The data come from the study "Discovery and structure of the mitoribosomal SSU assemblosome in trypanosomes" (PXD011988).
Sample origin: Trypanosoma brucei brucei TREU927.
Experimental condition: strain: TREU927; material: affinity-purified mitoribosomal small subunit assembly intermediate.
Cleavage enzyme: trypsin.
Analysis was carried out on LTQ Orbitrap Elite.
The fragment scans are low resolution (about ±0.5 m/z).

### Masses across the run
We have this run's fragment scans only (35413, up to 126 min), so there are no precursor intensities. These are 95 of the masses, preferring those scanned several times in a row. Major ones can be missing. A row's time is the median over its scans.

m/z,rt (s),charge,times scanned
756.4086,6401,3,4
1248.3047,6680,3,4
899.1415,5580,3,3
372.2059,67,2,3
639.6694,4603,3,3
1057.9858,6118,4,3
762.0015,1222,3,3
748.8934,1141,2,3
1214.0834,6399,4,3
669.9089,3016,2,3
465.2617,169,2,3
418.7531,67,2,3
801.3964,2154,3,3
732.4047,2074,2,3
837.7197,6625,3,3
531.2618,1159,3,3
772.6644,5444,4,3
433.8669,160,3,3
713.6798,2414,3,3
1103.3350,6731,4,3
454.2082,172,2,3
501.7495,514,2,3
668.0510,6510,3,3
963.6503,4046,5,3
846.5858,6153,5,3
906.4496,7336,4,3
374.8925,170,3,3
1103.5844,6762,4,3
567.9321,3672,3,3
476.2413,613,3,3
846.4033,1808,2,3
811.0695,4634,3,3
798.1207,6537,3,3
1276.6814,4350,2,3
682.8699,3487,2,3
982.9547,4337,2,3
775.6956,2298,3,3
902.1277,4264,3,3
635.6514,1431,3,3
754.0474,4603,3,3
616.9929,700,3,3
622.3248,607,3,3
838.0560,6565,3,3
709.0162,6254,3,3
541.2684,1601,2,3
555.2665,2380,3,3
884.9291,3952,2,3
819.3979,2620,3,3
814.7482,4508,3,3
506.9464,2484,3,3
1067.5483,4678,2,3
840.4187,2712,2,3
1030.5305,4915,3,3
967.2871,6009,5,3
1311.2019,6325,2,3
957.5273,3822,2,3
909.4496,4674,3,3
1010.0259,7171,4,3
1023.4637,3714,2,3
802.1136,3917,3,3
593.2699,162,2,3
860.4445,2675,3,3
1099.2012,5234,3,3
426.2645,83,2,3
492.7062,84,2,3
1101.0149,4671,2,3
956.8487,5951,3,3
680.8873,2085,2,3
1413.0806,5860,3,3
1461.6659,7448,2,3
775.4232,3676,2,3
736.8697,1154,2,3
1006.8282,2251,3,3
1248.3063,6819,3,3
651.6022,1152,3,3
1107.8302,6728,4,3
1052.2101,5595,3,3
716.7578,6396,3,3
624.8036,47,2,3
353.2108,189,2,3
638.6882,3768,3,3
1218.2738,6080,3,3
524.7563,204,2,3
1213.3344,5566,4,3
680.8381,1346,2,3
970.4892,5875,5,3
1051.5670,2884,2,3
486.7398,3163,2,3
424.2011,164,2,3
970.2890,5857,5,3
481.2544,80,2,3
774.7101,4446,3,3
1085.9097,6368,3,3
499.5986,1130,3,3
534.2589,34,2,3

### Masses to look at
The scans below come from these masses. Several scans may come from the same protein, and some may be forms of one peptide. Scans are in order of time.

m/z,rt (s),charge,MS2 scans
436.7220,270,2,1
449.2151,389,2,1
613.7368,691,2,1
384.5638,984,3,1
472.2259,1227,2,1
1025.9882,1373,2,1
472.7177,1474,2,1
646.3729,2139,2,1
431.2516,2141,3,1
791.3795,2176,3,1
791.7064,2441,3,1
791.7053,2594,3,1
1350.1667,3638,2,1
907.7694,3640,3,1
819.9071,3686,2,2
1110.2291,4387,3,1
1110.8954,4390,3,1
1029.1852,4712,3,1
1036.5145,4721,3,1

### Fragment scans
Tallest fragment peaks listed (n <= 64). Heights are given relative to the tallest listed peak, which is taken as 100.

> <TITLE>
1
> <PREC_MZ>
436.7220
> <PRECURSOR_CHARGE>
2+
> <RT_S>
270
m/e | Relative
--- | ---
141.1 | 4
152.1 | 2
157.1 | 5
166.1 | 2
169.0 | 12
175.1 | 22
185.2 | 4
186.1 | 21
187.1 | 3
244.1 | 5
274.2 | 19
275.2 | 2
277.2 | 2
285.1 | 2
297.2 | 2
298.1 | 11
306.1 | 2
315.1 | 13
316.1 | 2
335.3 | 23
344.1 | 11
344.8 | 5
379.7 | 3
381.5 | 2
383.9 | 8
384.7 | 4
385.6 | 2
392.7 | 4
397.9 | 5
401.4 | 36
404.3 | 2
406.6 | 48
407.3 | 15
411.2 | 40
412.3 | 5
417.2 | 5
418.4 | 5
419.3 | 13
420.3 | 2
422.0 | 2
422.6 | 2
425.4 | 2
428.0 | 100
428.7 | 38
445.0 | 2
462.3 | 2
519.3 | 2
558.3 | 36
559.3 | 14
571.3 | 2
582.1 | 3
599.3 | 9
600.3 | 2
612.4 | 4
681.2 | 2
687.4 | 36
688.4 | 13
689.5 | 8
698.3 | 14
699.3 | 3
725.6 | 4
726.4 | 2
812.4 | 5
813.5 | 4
Top hit: ANEFHVR
Estimated probability: 99%
From: Uncharacterized protein (Tb10.406.0510, Q389T7)
Assigned peaks: 175.1 [y1] | 274.2 [y2] | 411.2 [y3] | 558.3 [y4] | 687.4 [y5] | 344.1 [y5^2] | 401.4 [y6^2] | 186.1 [b2] | 315.1 [b3] | 462.3 [b4] | 599.3 [b5] | 698.3 [b6] | 157.1 [y1-H2O] | 335.3 [y5-H2O^2] | 169.0 [b2-NH3] | 298.1 [b3-NH3] | 582.1 [b5-NH3] | 681.2 [b6-NH3] | 571.3 [a5] | 428.0 [precursor-H2O^2] | 428.7 [precursor-NH3^2] | 412.3 [y3 13C] | 559.3 [y4 13C] | 600.3 [b5 13C] | 688.4 [y5 13C] | 699.3 [b6 13C]

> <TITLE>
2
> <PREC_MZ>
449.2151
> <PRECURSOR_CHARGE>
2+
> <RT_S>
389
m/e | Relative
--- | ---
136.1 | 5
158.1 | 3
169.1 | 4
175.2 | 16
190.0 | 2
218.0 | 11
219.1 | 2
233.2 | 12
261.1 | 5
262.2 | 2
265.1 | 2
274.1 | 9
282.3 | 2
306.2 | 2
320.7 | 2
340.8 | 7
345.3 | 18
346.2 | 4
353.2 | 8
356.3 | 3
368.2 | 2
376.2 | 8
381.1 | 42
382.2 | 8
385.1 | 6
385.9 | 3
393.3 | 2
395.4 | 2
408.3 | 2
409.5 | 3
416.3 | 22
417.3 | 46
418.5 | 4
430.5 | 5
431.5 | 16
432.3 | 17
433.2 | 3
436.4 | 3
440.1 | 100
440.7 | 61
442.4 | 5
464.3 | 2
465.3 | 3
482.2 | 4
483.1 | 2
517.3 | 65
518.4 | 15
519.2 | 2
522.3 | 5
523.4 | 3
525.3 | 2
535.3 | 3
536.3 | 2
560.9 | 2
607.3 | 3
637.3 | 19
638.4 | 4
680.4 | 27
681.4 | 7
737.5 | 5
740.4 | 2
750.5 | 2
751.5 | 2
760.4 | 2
Top hit: C(+57.02)GYTAAVR
Estimated probability: 99%
From: Voltage-dependent anion-selective channel (25N14.5, Q586M2)
Assigned peaks: 175.2 [y1] | 274.1 [y2] | 345.3 [y3] | 416.3 [y4] | 517.3 [y5] | 680.4 [y6] | 340.8 [y6^2] | 737.5 [y7] | 218.0 [b2] | 381.1 [b3] | 482.2 [b4] | 158.1 [y1-NH3] | 464.3 [b4-H2O] | 535.3 [b5-H2O] | 190.0 [a2] | 353.2 [a3] | 525.3 [a5] | 440.1 [precursor-H2O^2] | 136.1 [imm(Y)] | 382.2 [b3 13C] | 518.4 [y5 13C] | 681.4 [y6 13C]

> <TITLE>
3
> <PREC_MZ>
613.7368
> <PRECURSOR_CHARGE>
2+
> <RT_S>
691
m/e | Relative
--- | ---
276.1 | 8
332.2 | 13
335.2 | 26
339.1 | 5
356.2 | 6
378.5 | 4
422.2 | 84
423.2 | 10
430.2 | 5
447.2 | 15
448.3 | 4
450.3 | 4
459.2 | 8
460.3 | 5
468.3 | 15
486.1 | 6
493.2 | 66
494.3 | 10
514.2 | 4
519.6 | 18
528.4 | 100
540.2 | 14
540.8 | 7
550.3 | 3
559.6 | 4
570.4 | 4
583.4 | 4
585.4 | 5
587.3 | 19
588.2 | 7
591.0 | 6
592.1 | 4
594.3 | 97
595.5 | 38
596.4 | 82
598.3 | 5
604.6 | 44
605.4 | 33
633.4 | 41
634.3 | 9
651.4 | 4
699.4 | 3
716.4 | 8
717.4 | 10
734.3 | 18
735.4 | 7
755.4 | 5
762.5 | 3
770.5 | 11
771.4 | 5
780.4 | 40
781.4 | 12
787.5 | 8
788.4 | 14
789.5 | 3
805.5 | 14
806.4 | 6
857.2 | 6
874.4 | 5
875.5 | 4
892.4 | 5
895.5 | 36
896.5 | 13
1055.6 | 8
Top hit: GNC(+57.02)DWTASC(+57.02)R
Estimated probability: 99%
From: Voltage-dependent anion-selective channel (25N14.5, Q586M2)
Assigned peaks: 335.2 [y2] | 422.2 [y3] | 493.2 [y4] | 594.3 [y5] | 780.4 [y6] | 895.5 [y7] | 1055.6 [y8] | 528.4 [y8^2] | 585.4 [y9^2] | 332.2 [b3] | 447.2 [b4] | 633.4 [b5] | 734.3 [b6] | 892.4 [b8] | 430.2 [b4-NH3] | 716.4 [b6-H2O] | 717.4 [b6-NH3] | 788.4 [b7-NH3] | 874.4 [b8-H2O] | 604.6 [precursor-H2O^2] | 423.2 [y3 13C] | 494.3 [y4 13C] | 595.5 [y5 13C] | 634.3 [b5 13C] | 735.4 [b6 13C] | 781.4 [y6 13C] | 789.5 [b7-NH3 13C] | 896.5 [y7 13C]

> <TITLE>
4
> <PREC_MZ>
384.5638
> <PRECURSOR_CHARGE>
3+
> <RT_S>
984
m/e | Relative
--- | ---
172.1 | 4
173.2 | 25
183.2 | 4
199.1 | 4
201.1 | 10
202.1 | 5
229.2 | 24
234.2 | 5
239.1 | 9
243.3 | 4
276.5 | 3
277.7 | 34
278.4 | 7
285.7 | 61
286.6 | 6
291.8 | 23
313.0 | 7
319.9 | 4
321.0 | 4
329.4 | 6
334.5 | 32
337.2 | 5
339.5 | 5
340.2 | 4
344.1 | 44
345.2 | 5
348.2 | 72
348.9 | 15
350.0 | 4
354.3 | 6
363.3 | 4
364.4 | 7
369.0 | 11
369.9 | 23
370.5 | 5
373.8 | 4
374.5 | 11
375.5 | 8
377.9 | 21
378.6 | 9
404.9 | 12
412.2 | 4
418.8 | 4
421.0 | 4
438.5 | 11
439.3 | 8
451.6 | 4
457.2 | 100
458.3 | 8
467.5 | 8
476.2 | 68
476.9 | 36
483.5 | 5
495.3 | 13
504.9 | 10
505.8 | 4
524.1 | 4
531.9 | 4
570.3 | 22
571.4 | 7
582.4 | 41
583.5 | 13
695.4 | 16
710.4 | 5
Top hit: SLKPGVLITHS
Estimated probability: 99%
From: Voltage-dependent anion-selective channel (25N14.5, Q586M2)
Assigned peaks: 344.1 [y3] | 457.2 [y4] | 229.2 [y4^2] | 570.3 [y5] | 285.7 [y5^2] | 412.2 [y8^2] | 476.2 [y9^2] | 201.1 [b2] | 582.4 [b6] | 291.8 [b6^2] | 695.4 [b7] | 348.2 [b7^2] | 404.9 [b8^2] | 458.3 [y4 13C] | 571.4 [y5 13C] | 583.5 [b6 13C]

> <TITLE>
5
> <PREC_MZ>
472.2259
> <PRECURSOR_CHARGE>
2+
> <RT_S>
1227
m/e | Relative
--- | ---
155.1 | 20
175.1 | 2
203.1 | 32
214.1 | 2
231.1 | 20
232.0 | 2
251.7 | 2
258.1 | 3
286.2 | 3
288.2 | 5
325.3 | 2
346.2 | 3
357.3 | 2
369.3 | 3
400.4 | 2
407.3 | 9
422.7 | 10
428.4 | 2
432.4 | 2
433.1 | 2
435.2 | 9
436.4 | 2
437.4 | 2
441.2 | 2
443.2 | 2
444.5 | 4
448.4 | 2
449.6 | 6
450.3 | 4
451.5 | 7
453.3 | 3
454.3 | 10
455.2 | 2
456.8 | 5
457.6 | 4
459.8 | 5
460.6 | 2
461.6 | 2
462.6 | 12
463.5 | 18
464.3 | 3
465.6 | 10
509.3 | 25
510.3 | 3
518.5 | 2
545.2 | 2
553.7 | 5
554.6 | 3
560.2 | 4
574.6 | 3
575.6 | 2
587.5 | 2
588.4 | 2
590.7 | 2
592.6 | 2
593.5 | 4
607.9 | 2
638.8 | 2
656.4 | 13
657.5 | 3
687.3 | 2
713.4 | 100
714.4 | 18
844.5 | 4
Top hit: VMGFYNGR
Estimated probability: 99%
From: Uncharacterized protein (Tb10.406.0510, Q389T7)
Assigned peaks: 175.1 [y1] | 346.2 [y3] | 509.3 [y4] | 656.4 [y5] | 713.4 [y6] | 357.3 [y6^2] | 844.5 [y7] | 422.7 [y7^2] | 231.1 [b2] | 288.2 [b3] | 435.2 [b4] | 203.1 [a2] | 407.3 [a4] | 463.5 [precursor-H2O^2] | 436.4 [b4 13C] | 510.3 [y4 13C] | 657.5 [y5 13C] | 714.4 [y6 13C]

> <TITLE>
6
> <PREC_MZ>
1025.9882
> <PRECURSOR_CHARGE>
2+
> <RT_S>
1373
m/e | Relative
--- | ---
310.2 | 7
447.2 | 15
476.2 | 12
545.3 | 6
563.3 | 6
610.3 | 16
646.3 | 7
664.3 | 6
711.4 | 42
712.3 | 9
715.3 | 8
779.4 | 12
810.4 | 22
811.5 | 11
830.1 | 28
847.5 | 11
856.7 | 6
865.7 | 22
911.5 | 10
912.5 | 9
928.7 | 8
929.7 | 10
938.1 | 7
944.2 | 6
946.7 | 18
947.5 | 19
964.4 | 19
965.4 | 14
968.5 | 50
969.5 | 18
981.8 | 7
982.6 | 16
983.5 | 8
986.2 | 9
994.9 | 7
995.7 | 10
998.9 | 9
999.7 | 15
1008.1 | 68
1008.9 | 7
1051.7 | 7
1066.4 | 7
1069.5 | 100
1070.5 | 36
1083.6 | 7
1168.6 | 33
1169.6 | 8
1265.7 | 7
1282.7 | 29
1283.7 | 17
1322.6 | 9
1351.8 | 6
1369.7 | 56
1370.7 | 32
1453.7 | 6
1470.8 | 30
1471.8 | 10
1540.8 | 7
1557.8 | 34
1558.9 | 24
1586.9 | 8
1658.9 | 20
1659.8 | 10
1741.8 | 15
Top hit: GTYATSTSNVTGTVTYHYK
Estimated probability: 99%
From: Voltage-dependent anion-selective channel (25N14.5, Q586M2)
Assigned peaks: 310.2 [y2] | 447.2 [y3] | 610.3 [y4] | 711.4 [y5] | 810.4 [y6] | 911.5 [y7] | 968.5 [y8] | 1069.5 [y9] | 1168.6 [y10] | 1282.7 [y11] | 1369.7 [y12] | 1470.8 [y13] | 1557.8 [y14] | 779.4 [y14^2] | 1658.9 [y15] | 830.1 [y15^2] | 865.7 [y16^2] | 982.6 [b10] | 1083.6 [b11] | 1741.8 [b17] | 1051.7 [y9-H2O] | 1265.7 [y11-NH3] | 1351.8 [y12-H2O] | 1453.7 [y13-NH3] | 1540.8 [y14-NH3] | 856.7 [y16-H2O^2] | 938.1 [y17-H2O^2] | 476.2 [b5-H2O] | 563.3 [b6-H2O] | 664.3 [b7-H2O] | 964.4 [b10-H2O] | 1066.4 [b11-NH3] | 1322.6 [b14-H2O] | 1586.9 [b16-H2O] | 712.3 [y5 13C] | 811.5 [y6 13C] | 965.4 [b10-H2O 13C] | 969.5 [y8 13C] | 983.5 [b10 13C] | 1070.5 [y9 13C] | 1169.6 [y10 13C] | 1283.7 [y11 13C] | 1370.7 [y12 13C] | 1471.8 [y13 13C] | 1558.9 [y14 13C] | 1659.8 [y15 13C]

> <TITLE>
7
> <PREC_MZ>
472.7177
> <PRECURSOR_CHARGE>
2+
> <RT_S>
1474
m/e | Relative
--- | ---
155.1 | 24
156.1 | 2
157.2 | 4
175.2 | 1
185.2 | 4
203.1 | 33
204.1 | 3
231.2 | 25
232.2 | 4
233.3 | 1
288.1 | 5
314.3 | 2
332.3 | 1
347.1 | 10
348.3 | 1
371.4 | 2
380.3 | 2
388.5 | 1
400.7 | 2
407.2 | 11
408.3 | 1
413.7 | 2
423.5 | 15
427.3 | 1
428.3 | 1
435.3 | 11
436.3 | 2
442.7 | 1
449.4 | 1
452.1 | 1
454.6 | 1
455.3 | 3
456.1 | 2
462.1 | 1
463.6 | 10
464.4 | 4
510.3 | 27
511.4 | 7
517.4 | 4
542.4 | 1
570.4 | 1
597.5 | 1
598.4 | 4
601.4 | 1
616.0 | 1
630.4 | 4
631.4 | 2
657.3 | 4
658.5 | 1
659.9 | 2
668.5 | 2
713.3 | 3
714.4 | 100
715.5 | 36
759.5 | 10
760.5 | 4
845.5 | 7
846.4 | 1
Against scan 5, the neutral mass is about 0.98 Da heavier. Recurring here: scan 5's b2, b3 and b4.
Top hit: VMGFYN(+0.98)GR
Estimated probability: 99%
From: Uncharacterized protein (Tb10.406.0510, Q389T7)
Assigned peaks: 232.2 [y2] | 347.1 [y3] | 510.3 [y4] | 657.3 [y5] | 714.4 [y6] | 845.5 [y7] | 423.5 [y7^2] | 231.2 [b2] | 288.1 [b3] | 435.3 [b4] | 598.4 [b5] | 713.3 [b6] | 157.2 [y1-H2O] | 203.1 [a2] | 407.2 [a4] | 463.6 [precursor-H2O^2] | 436.3 [b4 13C] | 511.4 [y4 13C] | 658.5 [y5 13C] | 715.5 [y6 13C] | 846.4 [y7 13C]

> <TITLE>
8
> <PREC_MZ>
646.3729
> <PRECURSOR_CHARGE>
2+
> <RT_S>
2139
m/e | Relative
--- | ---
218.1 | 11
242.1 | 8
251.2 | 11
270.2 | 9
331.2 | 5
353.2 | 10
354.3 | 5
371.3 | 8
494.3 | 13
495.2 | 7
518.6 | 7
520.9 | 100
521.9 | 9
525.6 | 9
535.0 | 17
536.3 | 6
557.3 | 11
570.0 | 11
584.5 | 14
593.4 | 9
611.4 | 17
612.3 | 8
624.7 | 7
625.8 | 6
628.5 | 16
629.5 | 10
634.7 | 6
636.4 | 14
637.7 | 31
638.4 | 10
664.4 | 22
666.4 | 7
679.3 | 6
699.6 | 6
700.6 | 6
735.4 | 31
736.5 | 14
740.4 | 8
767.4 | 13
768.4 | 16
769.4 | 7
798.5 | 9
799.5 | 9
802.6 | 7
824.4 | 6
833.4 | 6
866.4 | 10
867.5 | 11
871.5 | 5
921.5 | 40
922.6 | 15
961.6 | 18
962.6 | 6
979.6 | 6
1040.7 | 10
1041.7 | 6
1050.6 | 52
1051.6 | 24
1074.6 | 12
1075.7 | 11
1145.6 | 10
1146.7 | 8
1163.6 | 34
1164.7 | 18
Top hit: KLEWAAVYIAK
Estimated probability: 99%
From: Voltage-dependent anion-selective channel (25N14.5, Q586M2)
Assigned peaks: 218.1 [y2] | 331.2 [y3] | 494.3 [y4] | 593.4 [y5] | 664.4 [y6] | 735.4 [y7] | 921.5 [y8] | 1050.6 [y9] | 1163.6 [y10] | 242.1 [b2] | 371.3 [b3] | 557.3 [b4] | 628.5 [b5] | 798.5 [b7] | 961.6 [b8] | 1074.6 [b9] | 1145.6 [b10] | 353.2 [b3-H2O] | 611.4 [b5-NH3] | 637.7 [precursor-H2O^2] | 612.3 [b5-NH3 13C] | 736.5 [y7 13C] | 922.6 [y8 13C] | 962.6 [b8 13C] | 1051.6 [y9 13C] | 1164.7 [y10 13C]

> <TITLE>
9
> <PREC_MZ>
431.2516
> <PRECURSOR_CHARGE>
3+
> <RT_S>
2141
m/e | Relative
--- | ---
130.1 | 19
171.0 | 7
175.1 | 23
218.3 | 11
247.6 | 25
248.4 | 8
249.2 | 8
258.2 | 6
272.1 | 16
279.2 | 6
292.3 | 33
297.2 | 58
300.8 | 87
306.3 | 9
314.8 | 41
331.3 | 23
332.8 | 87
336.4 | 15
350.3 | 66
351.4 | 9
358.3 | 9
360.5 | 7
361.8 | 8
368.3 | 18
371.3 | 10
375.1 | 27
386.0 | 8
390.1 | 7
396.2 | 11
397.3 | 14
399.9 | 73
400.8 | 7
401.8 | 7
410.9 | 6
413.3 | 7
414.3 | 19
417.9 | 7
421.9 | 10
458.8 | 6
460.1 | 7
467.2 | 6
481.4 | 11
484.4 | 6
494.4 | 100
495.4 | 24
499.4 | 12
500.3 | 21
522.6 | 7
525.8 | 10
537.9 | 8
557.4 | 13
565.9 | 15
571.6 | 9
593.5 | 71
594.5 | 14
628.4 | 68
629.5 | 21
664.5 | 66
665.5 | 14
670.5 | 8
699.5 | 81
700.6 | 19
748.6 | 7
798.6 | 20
The same neutral mass as scan 8, in a different charge state and at about the same time. Shared peaks include that scan's b4, b5, b7, y2, y3, y4, y5 and y6.
Top hit: KLEWAAVYIAK
Estimated probability: 99%
From: Voltage-dependent anion-selective channel (25N14.5, Q586M2)
Assigned peaks: 218.3 [y2] | 331.3 [y3] | 494.4 [y4] | 593.5 [y5] | 297.2 [y5^2] | 664.5 [y6] | 332.8 [y6^2] | 368.3 [y7^2] | 525.8 [y9^2] | 371.3 [b3] | 557.4 [b4] | 279.2 [b4^2] | 628.4 [b5] | 314.8 [b5^2] | 699.5 [b6] | 350.3 [b6^2] | 798.6 [b7] | 399.9 [b7^2] | 481.4 [b8^2] | 537.9 [b9^2] | 495.4 [y4 13C] | 594.5 [y5 13C] | 629.5 [b5 13C] | 665.5 [y6 13C] | 700.6 [b6 13C]

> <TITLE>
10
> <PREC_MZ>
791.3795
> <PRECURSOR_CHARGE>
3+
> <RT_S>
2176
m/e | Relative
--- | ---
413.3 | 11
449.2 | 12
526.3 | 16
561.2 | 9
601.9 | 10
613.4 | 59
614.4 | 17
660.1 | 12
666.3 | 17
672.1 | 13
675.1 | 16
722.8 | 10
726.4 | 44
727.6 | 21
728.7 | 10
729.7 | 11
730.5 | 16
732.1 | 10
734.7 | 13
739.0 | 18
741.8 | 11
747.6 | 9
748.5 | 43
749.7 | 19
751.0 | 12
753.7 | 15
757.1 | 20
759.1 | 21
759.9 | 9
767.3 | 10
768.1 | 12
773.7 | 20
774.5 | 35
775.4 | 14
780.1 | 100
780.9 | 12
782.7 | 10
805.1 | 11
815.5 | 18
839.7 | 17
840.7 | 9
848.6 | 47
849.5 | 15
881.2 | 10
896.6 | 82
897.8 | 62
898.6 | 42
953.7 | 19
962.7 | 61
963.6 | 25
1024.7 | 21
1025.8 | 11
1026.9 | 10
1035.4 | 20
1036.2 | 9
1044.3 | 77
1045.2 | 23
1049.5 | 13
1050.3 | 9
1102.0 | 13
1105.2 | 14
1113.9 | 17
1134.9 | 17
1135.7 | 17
Top hit: NGNYEVSHEGNFQGLLSLHEK
Estimated probability: 99%
From: Voltage-dependent anion-selective channel (25N14.5, Q586M2)
Assigned peaks: 413.3 [y3] | 526.3 [y4] | 613.4 [y5] | 726.4 [y6] | 896.6 [y8] | 1024.7 [y9] | 672.1 [y12^2] | 805.1 [y14^2] | 848.6 [y15^2] | 962.7 [y17^2] | 1044.3 [y18^2] | 449.2 [b4] | 675.1 [b12^2] | 739.0 [b13^2] | 767.3 [b14^2] | 1113.9 [b20^2] | 561.2 [b5-NH3] | 839.7 [y7 or y15-H2O^2] | 614.4 [y5 13C] | 1025.8 [y9 13C]

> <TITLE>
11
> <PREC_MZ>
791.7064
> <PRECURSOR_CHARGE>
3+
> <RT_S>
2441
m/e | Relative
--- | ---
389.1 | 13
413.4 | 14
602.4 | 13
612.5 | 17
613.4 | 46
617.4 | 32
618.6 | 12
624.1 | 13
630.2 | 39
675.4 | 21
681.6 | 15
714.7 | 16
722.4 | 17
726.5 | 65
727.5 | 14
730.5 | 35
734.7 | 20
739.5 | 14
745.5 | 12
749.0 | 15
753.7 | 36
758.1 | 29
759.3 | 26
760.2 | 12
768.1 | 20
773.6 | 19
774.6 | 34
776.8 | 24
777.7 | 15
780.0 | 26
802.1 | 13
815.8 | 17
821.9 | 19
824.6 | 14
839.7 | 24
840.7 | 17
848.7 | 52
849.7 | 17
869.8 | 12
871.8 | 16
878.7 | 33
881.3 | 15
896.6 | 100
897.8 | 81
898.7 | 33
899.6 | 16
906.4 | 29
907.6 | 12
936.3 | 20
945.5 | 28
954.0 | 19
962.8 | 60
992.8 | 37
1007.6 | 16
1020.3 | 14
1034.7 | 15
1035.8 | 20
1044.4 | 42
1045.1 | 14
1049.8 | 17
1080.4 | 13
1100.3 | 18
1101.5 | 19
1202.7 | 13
Top hit: N(+0.98)GNYEVSHEGNFQGLLSLHEK
Estimated probability: 50%
Other contenders: NGN(+0.98)YEVSHEGNFQGLLSLHEK (20%); NGNYEVSHEGN(+0.98)FQGLLSLHEK (10%)
The peaks do not settle the modification site.
From: Voltage-dependent anion-selective channel (25N14.5, Q586M2), if the peptide is right
Assigned peaks, assuming the first: 413.4 [y3] | 613.4 [y5] | 726.5 [y6] | 896.6 [y8] | 848.7 [y15^2] | 962.8 [y17^2] | 1044.4 [y18^2] | 1101.5 [y19^2] | 734.7 [y19^3] | 753.7 [y20^3] | 1202.7 [b11] | 675.4 [b12^2] | 739.5 [b13^2] | 768.1 [b14^2] | 824.6 [b15^2] | 881.3 [b16^2] | 1049.8 [b19^2] | 1007.6 [y9-NH3] | 730.5 [b13-H2O^2] | 839.7 [y7 or y15-H2O^2] | 727.5 [y6 13C]

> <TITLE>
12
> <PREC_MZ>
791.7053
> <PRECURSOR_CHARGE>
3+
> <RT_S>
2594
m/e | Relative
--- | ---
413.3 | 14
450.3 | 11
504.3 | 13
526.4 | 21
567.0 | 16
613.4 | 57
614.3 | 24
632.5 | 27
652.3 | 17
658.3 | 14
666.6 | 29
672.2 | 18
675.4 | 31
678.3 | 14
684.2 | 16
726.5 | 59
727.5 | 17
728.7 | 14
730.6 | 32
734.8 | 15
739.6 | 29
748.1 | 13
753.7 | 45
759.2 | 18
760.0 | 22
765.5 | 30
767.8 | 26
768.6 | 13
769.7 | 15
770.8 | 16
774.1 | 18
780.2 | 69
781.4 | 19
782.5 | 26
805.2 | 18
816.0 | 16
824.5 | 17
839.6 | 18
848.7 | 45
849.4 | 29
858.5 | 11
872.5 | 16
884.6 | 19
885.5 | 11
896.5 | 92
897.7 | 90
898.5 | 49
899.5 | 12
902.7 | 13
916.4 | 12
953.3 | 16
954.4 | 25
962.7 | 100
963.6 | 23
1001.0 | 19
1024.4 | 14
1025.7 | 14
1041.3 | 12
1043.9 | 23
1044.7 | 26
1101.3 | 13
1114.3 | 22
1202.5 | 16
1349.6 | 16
Relative to scan 10, this peptide measures about 0.98 Da heavier. Recurring here: that scan's y5, y6, y8, y9, y12^2, y14^2, y15^2 and y17^2.
Top hit: N(+0.98)GNYEVSHEGNFQGLLSLHEK
Estimated probability: 85%
Other contenders: NGN(+0.98)YEVSHEGNFQGLLSLHEK (15%)
The peaks do not settle the modification site.
From: Voltage-dependent anion-selective channel (25N14.5, Q586M2)
Assigned peaks, assuming the first: 413.3 [y3] | 526.4 [y4] | 613.4 [y5] | 726.5 [y6] | 839.6 [y7] | 896.5 [y8] | 1024.4 [y9] | 672.2 [y12^2] | 805.2 [y14^2] | 848.7 [y15^2] | 962.7 [y17^2] | 1101.3 [y19^2] | 734.8 [y19^3] | 753.7 [y20^3] | 450.3 [b4] | 678.3 [b6] | 765.5 [b7] | 1202.5 [b11] | 1349.6 [b12] | 675.4 [b12^2] | 739.6 [b13^2] | 767.8 [b14^2] | 824.5 [b15^2] | 1114.3 [b20^2] | 730.6 [b13-H2O^2] | 614.3 [y5 13C] | 727.5 [y6 13C]

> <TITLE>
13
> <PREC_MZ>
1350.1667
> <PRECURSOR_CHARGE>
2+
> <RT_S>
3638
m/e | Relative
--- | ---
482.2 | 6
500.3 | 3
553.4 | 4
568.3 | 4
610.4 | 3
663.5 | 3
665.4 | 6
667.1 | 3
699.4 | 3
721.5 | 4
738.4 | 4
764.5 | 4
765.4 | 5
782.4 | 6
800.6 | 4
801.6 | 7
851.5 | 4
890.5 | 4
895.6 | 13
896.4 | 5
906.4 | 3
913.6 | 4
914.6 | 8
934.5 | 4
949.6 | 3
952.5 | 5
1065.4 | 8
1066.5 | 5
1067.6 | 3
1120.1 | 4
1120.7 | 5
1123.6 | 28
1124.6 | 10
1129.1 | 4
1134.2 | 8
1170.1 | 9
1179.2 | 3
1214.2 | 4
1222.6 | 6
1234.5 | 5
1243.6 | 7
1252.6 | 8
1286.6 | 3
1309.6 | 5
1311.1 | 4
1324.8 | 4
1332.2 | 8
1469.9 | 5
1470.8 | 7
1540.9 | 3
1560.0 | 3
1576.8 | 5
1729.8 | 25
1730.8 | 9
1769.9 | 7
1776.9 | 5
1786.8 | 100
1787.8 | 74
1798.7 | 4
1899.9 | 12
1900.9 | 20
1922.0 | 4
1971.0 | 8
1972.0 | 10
Top hit: TLEVGAGTAIGPYC(+57.02)SVGC(+57.02)GALYNLGAK
Estimated probability: 99%
From: Voltage-dependent anion-selective channel (25N14.5, Q586M2)
Assigned peaks: 665.4 [y6] | 906.4 [y9] | 1066.5 [y10] | 1123.6 [y11] | 1222.6 [y12] | 1309.6 [y13] | 1729.8 [y16] | 1786.8 [y17] | 1899.9 [y18] | 1971.0 [y19] | 1129.1 [y23^2] | 500.3 [b5] | 913.6 [b10] | 1067.6 [b12] | 1576.8 [b16] | 1922.0 [b20] | 482.2 [b5-H2O] | 553.4 [b6-H2O] | 610.4 [b7-H2O] | 782.4 [b9-H2O] | 895.6 [b10-H2O] | 952.5 [b11-H2O] | 1124.6 [y11 13C] | 1730.8 [y16 13C] | 1787.8 [y17 13C] | 1972.0 [y19 13C]

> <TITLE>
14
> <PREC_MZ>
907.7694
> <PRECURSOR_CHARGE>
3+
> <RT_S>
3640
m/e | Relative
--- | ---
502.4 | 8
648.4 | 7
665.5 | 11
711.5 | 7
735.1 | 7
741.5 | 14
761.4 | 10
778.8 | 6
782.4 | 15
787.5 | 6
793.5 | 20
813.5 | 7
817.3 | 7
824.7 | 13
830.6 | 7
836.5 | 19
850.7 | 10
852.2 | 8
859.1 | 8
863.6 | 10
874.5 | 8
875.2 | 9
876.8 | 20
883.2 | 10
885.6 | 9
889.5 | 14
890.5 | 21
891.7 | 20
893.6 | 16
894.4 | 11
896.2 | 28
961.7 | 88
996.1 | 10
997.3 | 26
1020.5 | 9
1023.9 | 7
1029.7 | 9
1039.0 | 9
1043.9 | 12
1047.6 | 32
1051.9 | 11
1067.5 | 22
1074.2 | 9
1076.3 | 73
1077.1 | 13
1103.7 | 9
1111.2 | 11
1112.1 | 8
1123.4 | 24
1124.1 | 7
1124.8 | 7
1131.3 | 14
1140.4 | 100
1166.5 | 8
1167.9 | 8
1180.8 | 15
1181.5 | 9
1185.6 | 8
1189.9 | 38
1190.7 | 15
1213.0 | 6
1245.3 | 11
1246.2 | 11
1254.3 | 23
Top hit: unidentified

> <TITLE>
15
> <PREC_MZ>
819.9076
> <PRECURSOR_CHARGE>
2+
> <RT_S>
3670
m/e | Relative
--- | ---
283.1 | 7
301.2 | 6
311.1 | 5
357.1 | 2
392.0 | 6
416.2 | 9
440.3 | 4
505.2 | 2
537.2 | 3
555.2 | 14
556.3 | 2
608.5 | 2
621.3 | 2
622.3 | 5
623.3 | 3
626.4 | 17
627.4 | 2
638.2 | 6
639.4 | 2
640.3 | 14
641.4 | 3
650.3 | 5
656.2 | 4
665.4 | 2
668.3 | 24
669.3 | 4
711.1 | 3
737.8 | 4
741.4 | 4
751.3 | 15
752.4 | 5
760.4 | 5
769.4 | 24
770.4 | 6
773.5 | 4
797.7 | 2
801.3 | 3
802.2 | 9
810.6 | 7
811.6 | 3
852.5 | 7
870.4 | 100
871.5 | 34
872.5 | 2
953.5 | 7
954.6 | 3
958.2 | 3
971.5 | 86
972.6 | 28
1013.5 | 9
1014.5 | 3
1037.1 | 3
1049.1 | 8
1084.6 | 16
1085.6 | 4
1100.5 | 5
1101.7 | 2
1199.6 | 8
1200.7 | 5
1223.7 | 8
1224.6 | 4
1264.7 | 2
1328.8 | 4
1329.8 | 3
Top hit: YFEDITPFPLN(+0.98)GPK
Estimated probability: 95%
From: Uncharacterized protein (Tb10.406.0510, Q389T7)
Assigned peaks: 301.2 [y3] | 416.2 [y4] | 626.4 [y6] | 773.5 [y7] | 870.4 [y8] | 971.5 [y9] | 1084.6 [y10] | 1199.6 [y11] | 1328.8 [y12] | 311.1 [b2] | 440.3 [b3] | 555.2 [b4] | 668.3 [b5] | 769.4 [b6] | 1013.5 [b8] | 1223.7 [b10] | 608.5 [y6-H2O] | 852.5 [y8-H2O] | 953.5 [y9-H2O] | 537.2 [b4-H2O] | 650.3 [b5-H2O] | 751.3 [b6-H2O] | 640.3 [a5] | 741.4 [a6] | 556.3 [b4 13C] | 627.4 [y6 13C] | 669.3 [b5 13C] | 770.4 [b6 13C] | 871.5 [y8 13C] | 972.6 [y9 13C] | 1014.5 [b8 13C] | 1085.6 [y10 13C] | 1200.7 [y11 13C] | 1224.6 [b10 13C] | 1329.8 [y12 13C]

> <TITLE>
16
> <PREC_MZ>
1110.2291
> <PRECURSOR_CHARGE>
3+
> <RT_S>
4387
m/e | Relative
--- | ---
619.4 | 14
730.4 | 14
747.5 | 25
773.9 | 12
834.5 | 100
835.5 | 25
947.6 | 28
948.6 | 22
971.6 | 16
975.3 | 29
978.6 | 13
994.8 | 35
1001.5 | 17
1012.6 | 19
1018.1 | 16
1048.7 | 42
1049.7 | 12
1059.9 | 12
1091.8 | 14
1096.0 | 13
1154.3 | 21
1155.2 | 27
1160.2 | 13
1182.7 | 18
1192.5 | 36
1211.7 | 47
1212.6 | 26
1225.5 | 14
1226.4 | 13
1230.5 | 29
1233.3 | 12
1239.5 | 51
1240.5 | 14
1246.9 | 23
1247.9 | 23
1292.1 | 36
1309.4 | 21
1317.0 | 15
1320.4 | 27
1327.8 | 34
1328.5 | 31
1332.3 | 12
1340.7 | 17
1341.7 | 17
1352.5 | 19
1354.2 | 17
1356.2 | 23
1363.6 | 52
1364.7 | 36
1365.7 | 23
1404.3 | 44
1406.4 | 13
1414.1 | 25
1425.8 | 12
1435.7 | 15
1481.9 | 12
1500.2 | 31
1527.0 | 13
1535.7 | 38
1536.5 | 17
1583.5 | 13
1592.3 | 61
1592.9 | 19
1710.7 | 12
Top hit: DKLILNPTVTSDGAFSTDLEYTISQC(+57.02)GAALK
Estimated probability: 99%
From: Voltage-dependent anion-selective channel (25N14.5, Q586M2)
Assigned peaks: 619.4 [y6] | 747.5 [y7] | 834.5 [y8] | 947.6 [y9] | 1048.7 [y10] | 1211.7 [y11] | 1340.7 [y12] | 1317.0 [y25^2] | 1425.8 [b14] | 1059.9 [b20^2] | 1292.1 [b24^2] | 1500.2 [b28^2] | 1535.7 [b29^2] | 1592.3 [b30^2] | 994.8 [b9 or b19^2] | 1182.7 [b11 or b22-H2O^2] | 1049.7 [y10 13C] | 1212.6 [y11 13C] | 1341.7 [y12 13C]

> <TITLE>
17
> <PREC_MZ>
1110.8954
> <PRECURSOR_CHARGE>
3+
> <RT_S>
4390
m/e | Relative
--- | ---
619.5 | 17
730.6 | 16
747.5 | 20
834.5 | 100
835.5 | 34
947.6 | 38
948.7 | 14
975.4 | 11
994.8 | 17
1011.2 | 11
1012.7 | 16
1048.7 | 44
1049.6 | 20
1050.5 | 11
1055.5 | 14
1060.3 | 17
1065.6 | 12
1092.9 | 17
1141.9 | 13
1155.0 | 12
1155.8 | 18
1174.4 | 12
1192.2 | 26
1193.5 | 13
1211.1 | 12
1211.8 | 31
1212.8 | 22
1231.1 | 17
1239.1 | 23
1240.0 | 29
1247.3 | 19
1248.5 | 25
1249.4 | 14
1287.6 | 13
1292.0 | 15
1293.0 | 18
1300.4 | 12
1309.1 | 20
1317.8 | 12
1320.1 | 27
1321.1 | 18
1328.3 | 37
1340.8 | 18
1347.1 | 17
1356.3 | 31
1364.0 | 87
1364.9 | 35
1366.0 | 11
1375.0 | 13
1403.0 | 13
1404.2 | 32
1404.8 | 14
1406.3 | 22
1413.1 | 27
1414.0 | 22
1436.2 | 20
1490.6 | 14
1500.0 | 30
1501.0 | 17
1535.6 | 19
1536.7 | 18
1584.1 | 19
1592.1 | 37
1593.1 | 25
Top hit: DKLILN(+0.98)PTVTSDGAFSTDLEYTISQC(+57.02)GAALK at M+1
Estimated probability: 70%
Other contenders: DKLILNPTVTSDGAFSTDLEYTISQC(+57.02)GAALK at M+2 (20%)
A deamidated peptide is hard to tell from a heavier isotope of the unmodified one.
From: Voltage-dependent anion-selective channel (25N14.5, Q586M2)
Assigned peaks, assuming the first: 619.5 [y6] | 747.5 [y7] | 834.5 [y8] | 947.6 [y9] | 1048.7 [y10] | 1211.8 [y11] | 1340.8 [y12] | 1060.3 [b20^2] | 1141.9 [b21^2] | 1192.2 [b22^2] | 1356.3 [b25^2] | 1592.1 [b30^2] | 1155.8 [a11] | 948.7 [y9 13C] | 1049.6 [y10 13C] | 1212.8 [y11 13C]

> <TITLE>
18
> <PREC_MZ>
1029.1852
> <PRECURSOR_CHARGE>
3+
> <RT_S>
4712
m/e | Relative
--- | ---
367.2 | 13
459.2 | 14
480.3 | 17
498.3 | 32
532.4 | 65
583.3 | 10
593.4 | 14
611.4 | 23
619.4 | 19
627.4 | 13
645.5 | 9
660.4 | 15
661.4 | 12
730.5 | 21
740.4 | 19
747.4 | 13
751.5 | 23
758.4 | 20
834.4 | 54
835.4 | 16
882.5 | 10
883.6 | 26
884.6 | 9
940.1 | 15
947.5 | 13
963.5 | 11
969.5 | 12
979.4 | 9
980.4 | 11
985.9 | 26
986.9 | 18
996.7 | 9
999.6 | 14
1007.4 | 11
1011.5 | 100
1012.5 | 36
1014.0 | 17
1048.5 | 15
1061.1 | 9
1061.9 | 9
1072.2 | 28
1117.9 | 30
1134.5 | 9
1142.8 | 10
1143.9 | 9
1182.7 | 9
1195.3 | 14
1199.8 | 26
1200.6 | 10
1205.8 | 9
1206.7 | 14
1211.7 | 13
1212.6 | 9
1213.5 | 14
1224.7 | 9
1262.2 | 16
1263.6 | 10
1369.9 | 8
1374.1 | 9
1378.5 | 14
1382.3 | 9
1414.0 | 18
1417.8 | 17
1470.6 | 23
Against scan 16, the neutral mass is about 243.13 Da lighter. The peaks in common include scan 16's y6, y7, y8, y9, y10 and y11. Shifted by that mass, divided by the ion's charge: scan 16's b14 to 1182.7 (b12 here), b28^2 to 1378.5 (b26^2 here), b29^2 to 1414.0 (b27^2 here), b30^2 to 1470.6 (b28^2 here).
Top hit: LILNPTVTSDGAFSTDLEYTISQC(+57.02)GAALK
Estimated probability: 90%
From: Voltage-dependent anion-selective channel (25N14.5, Q586M2)
Assigned peaks: 459.2 [y5] | 619.4 [y6] | 747.4 [y7] | 834.4 [y8] | 947.5 [y9] | 1048.5 [y10] | 1211.7 [y11] | 1374.1 [y26^2] | 751.5 [b7] | 1182.7 [b12] | 1378.5 [b26^2] | 1414.0 [b27^2] | 1470.6 [b28^2] | 730.5 [y7-NH3] | 1061.1 [b20-H2O^2] | 1117.9 [y21^2 or b21-H2O^2] | 1212.6 [y11 13C]

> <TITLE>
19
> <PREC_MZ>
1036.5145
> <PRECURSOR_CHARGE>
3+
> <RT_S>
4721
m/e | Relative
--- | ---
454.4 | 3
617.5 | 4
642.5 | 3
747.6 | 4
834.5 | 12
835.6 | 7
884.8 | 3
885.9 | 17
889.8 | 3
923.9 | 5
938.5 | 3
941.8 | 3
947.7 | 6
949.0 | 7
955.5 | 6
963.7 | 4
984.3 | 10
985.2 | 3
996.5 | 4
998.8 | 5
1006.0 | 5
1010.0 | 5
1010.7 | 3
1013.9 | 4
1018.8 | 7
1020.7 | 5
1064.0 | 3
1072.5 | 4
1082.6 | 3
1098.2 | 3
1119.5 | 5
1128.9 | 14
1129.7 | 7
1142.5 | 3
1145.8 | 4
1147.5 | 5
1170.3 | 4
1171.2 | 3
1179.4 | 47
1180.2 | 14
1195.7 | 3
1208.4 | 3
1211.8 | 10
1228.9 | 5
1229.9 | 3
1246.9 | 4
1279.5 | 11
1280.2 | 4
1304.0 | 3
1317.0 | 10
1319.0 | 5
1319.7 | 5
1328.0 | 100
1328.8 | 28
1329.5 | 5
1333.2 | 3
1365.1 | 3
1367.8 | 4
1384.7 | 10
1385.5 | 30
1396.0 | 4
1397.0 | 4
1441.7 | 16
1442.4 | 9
Compared with scan 18, this peptide measures about 21.99 Da heavier. Shared peaks include scan 18's y7, y8, y9 and y11. Moved by the same mass, divided by the ion's charge: that scan's y26^2 to 1384.7.
Top hit: LILNPTVTSDGAFSTDLEYTISQC(+57.02)GAALK, carrying a sodium ion in place of a proton (+21.982 Da) at an undetermined site
Estimated probability: 90%
From: Voltage-dependent anion-selective channel (25N14.5, Q586M2)
Assigned peaks: 747.6 [y7] | 834.5 [y8] | 947.7 [y9] | 1211.8 [y11] | 963.7 [y17^2] | 1179.4 [y22^2] | 1228.9 [y23^2] | 1279.5 [y24^2] | 1328.0 [y25^2] | 1384.7 [y26^2] | 1441.7 [y27^2] | 454.4 [b4] | 884.8 [b17^2] | 1128.9 [y21^2 or b21-H2O^2]

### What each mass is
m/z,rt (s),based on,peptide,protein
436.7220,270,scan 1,ANEFHVR,Uncharacterized protein (Q389T7)
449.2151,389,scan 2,C(+57.02)GYTAAVR,25N14.5
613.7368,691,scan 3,GNC(+57.02)DWTASC(+57.02)R,25N14.5
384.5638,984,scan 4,SLKPGVLITHS,25N14.5
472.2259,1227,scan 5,VMGFYNGR,Uncharacterized protein (Q389T7)
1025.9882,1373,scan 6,GTYATSTSNVTGTVTYHYK,25N14.5
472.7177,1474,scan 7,VMGFYN(+0.98)GR,Uncharacterized protein (Q389T7)
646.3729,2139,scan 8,KLEWAAVYIAK,25N14.5
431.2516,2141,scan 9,KLEWAAVYIAK,25N14.5
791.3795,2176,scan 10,NGNYEVSHEGNFQGLLSLHEK,25N14.5
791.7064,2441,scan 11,N(+0.98)GNYEVSHEGNFQGLLSLHEK (only a guess),"25N14.5, if the peptide is right"
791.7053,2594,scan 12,N(+0.98)GNYEVSHEGNFQGLLSLHEK (site uncertain),25N14.5
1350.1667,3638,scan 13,TLEVGAGTAIGPYC(+57.02)SVGC(+57.02)GALYNLGAK,25N14.5
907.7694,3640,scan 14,no label,-
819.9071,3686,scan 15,YFEDITPFPLN(+0.98)GPK,Uncharacterized protein (Q389T7)
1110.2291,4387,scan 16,DKLILNPTVTSDGAFSTDLEYTISQC(+57.02)GAALK,25N14.5
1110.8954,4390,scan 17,DKLILN(+0.98)PTVTSDGAFSTDLEYTISQC(+57.02)GAALK at M+1 (uncertain),25N14.5
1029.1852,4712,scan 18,LILNPTVTSDGAFSTDLEYTISQC(+57.02)GAALK,25N14.5
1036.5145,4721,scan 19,LILNPTVTSDGAFSTDLEYTISQC(+57.02)GAALK with a sodium ion in place of a proton (+21.982 Da) (unlocalised),25N14.5

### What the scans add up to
- Scans 1, 5, 7 and 15: 3 peptides of Uncharacterized protein (Tb10.406.0510, Q389T7). These scans cover residues 281-288 and 299-319 of its 326 residues.
- Scans 2, 3, 4, 6, 8, 9, 10, 12, 13, 16, 17, 18 and 19: 9 peptides of Voltage-dependent anion-selective channel (25N14.5, Q586M2). These scans cover residues 43-92, 103-123, 128-164, 168-175, 236-246 and 260-270 of its 270 residues. Scan 11 may belong here too.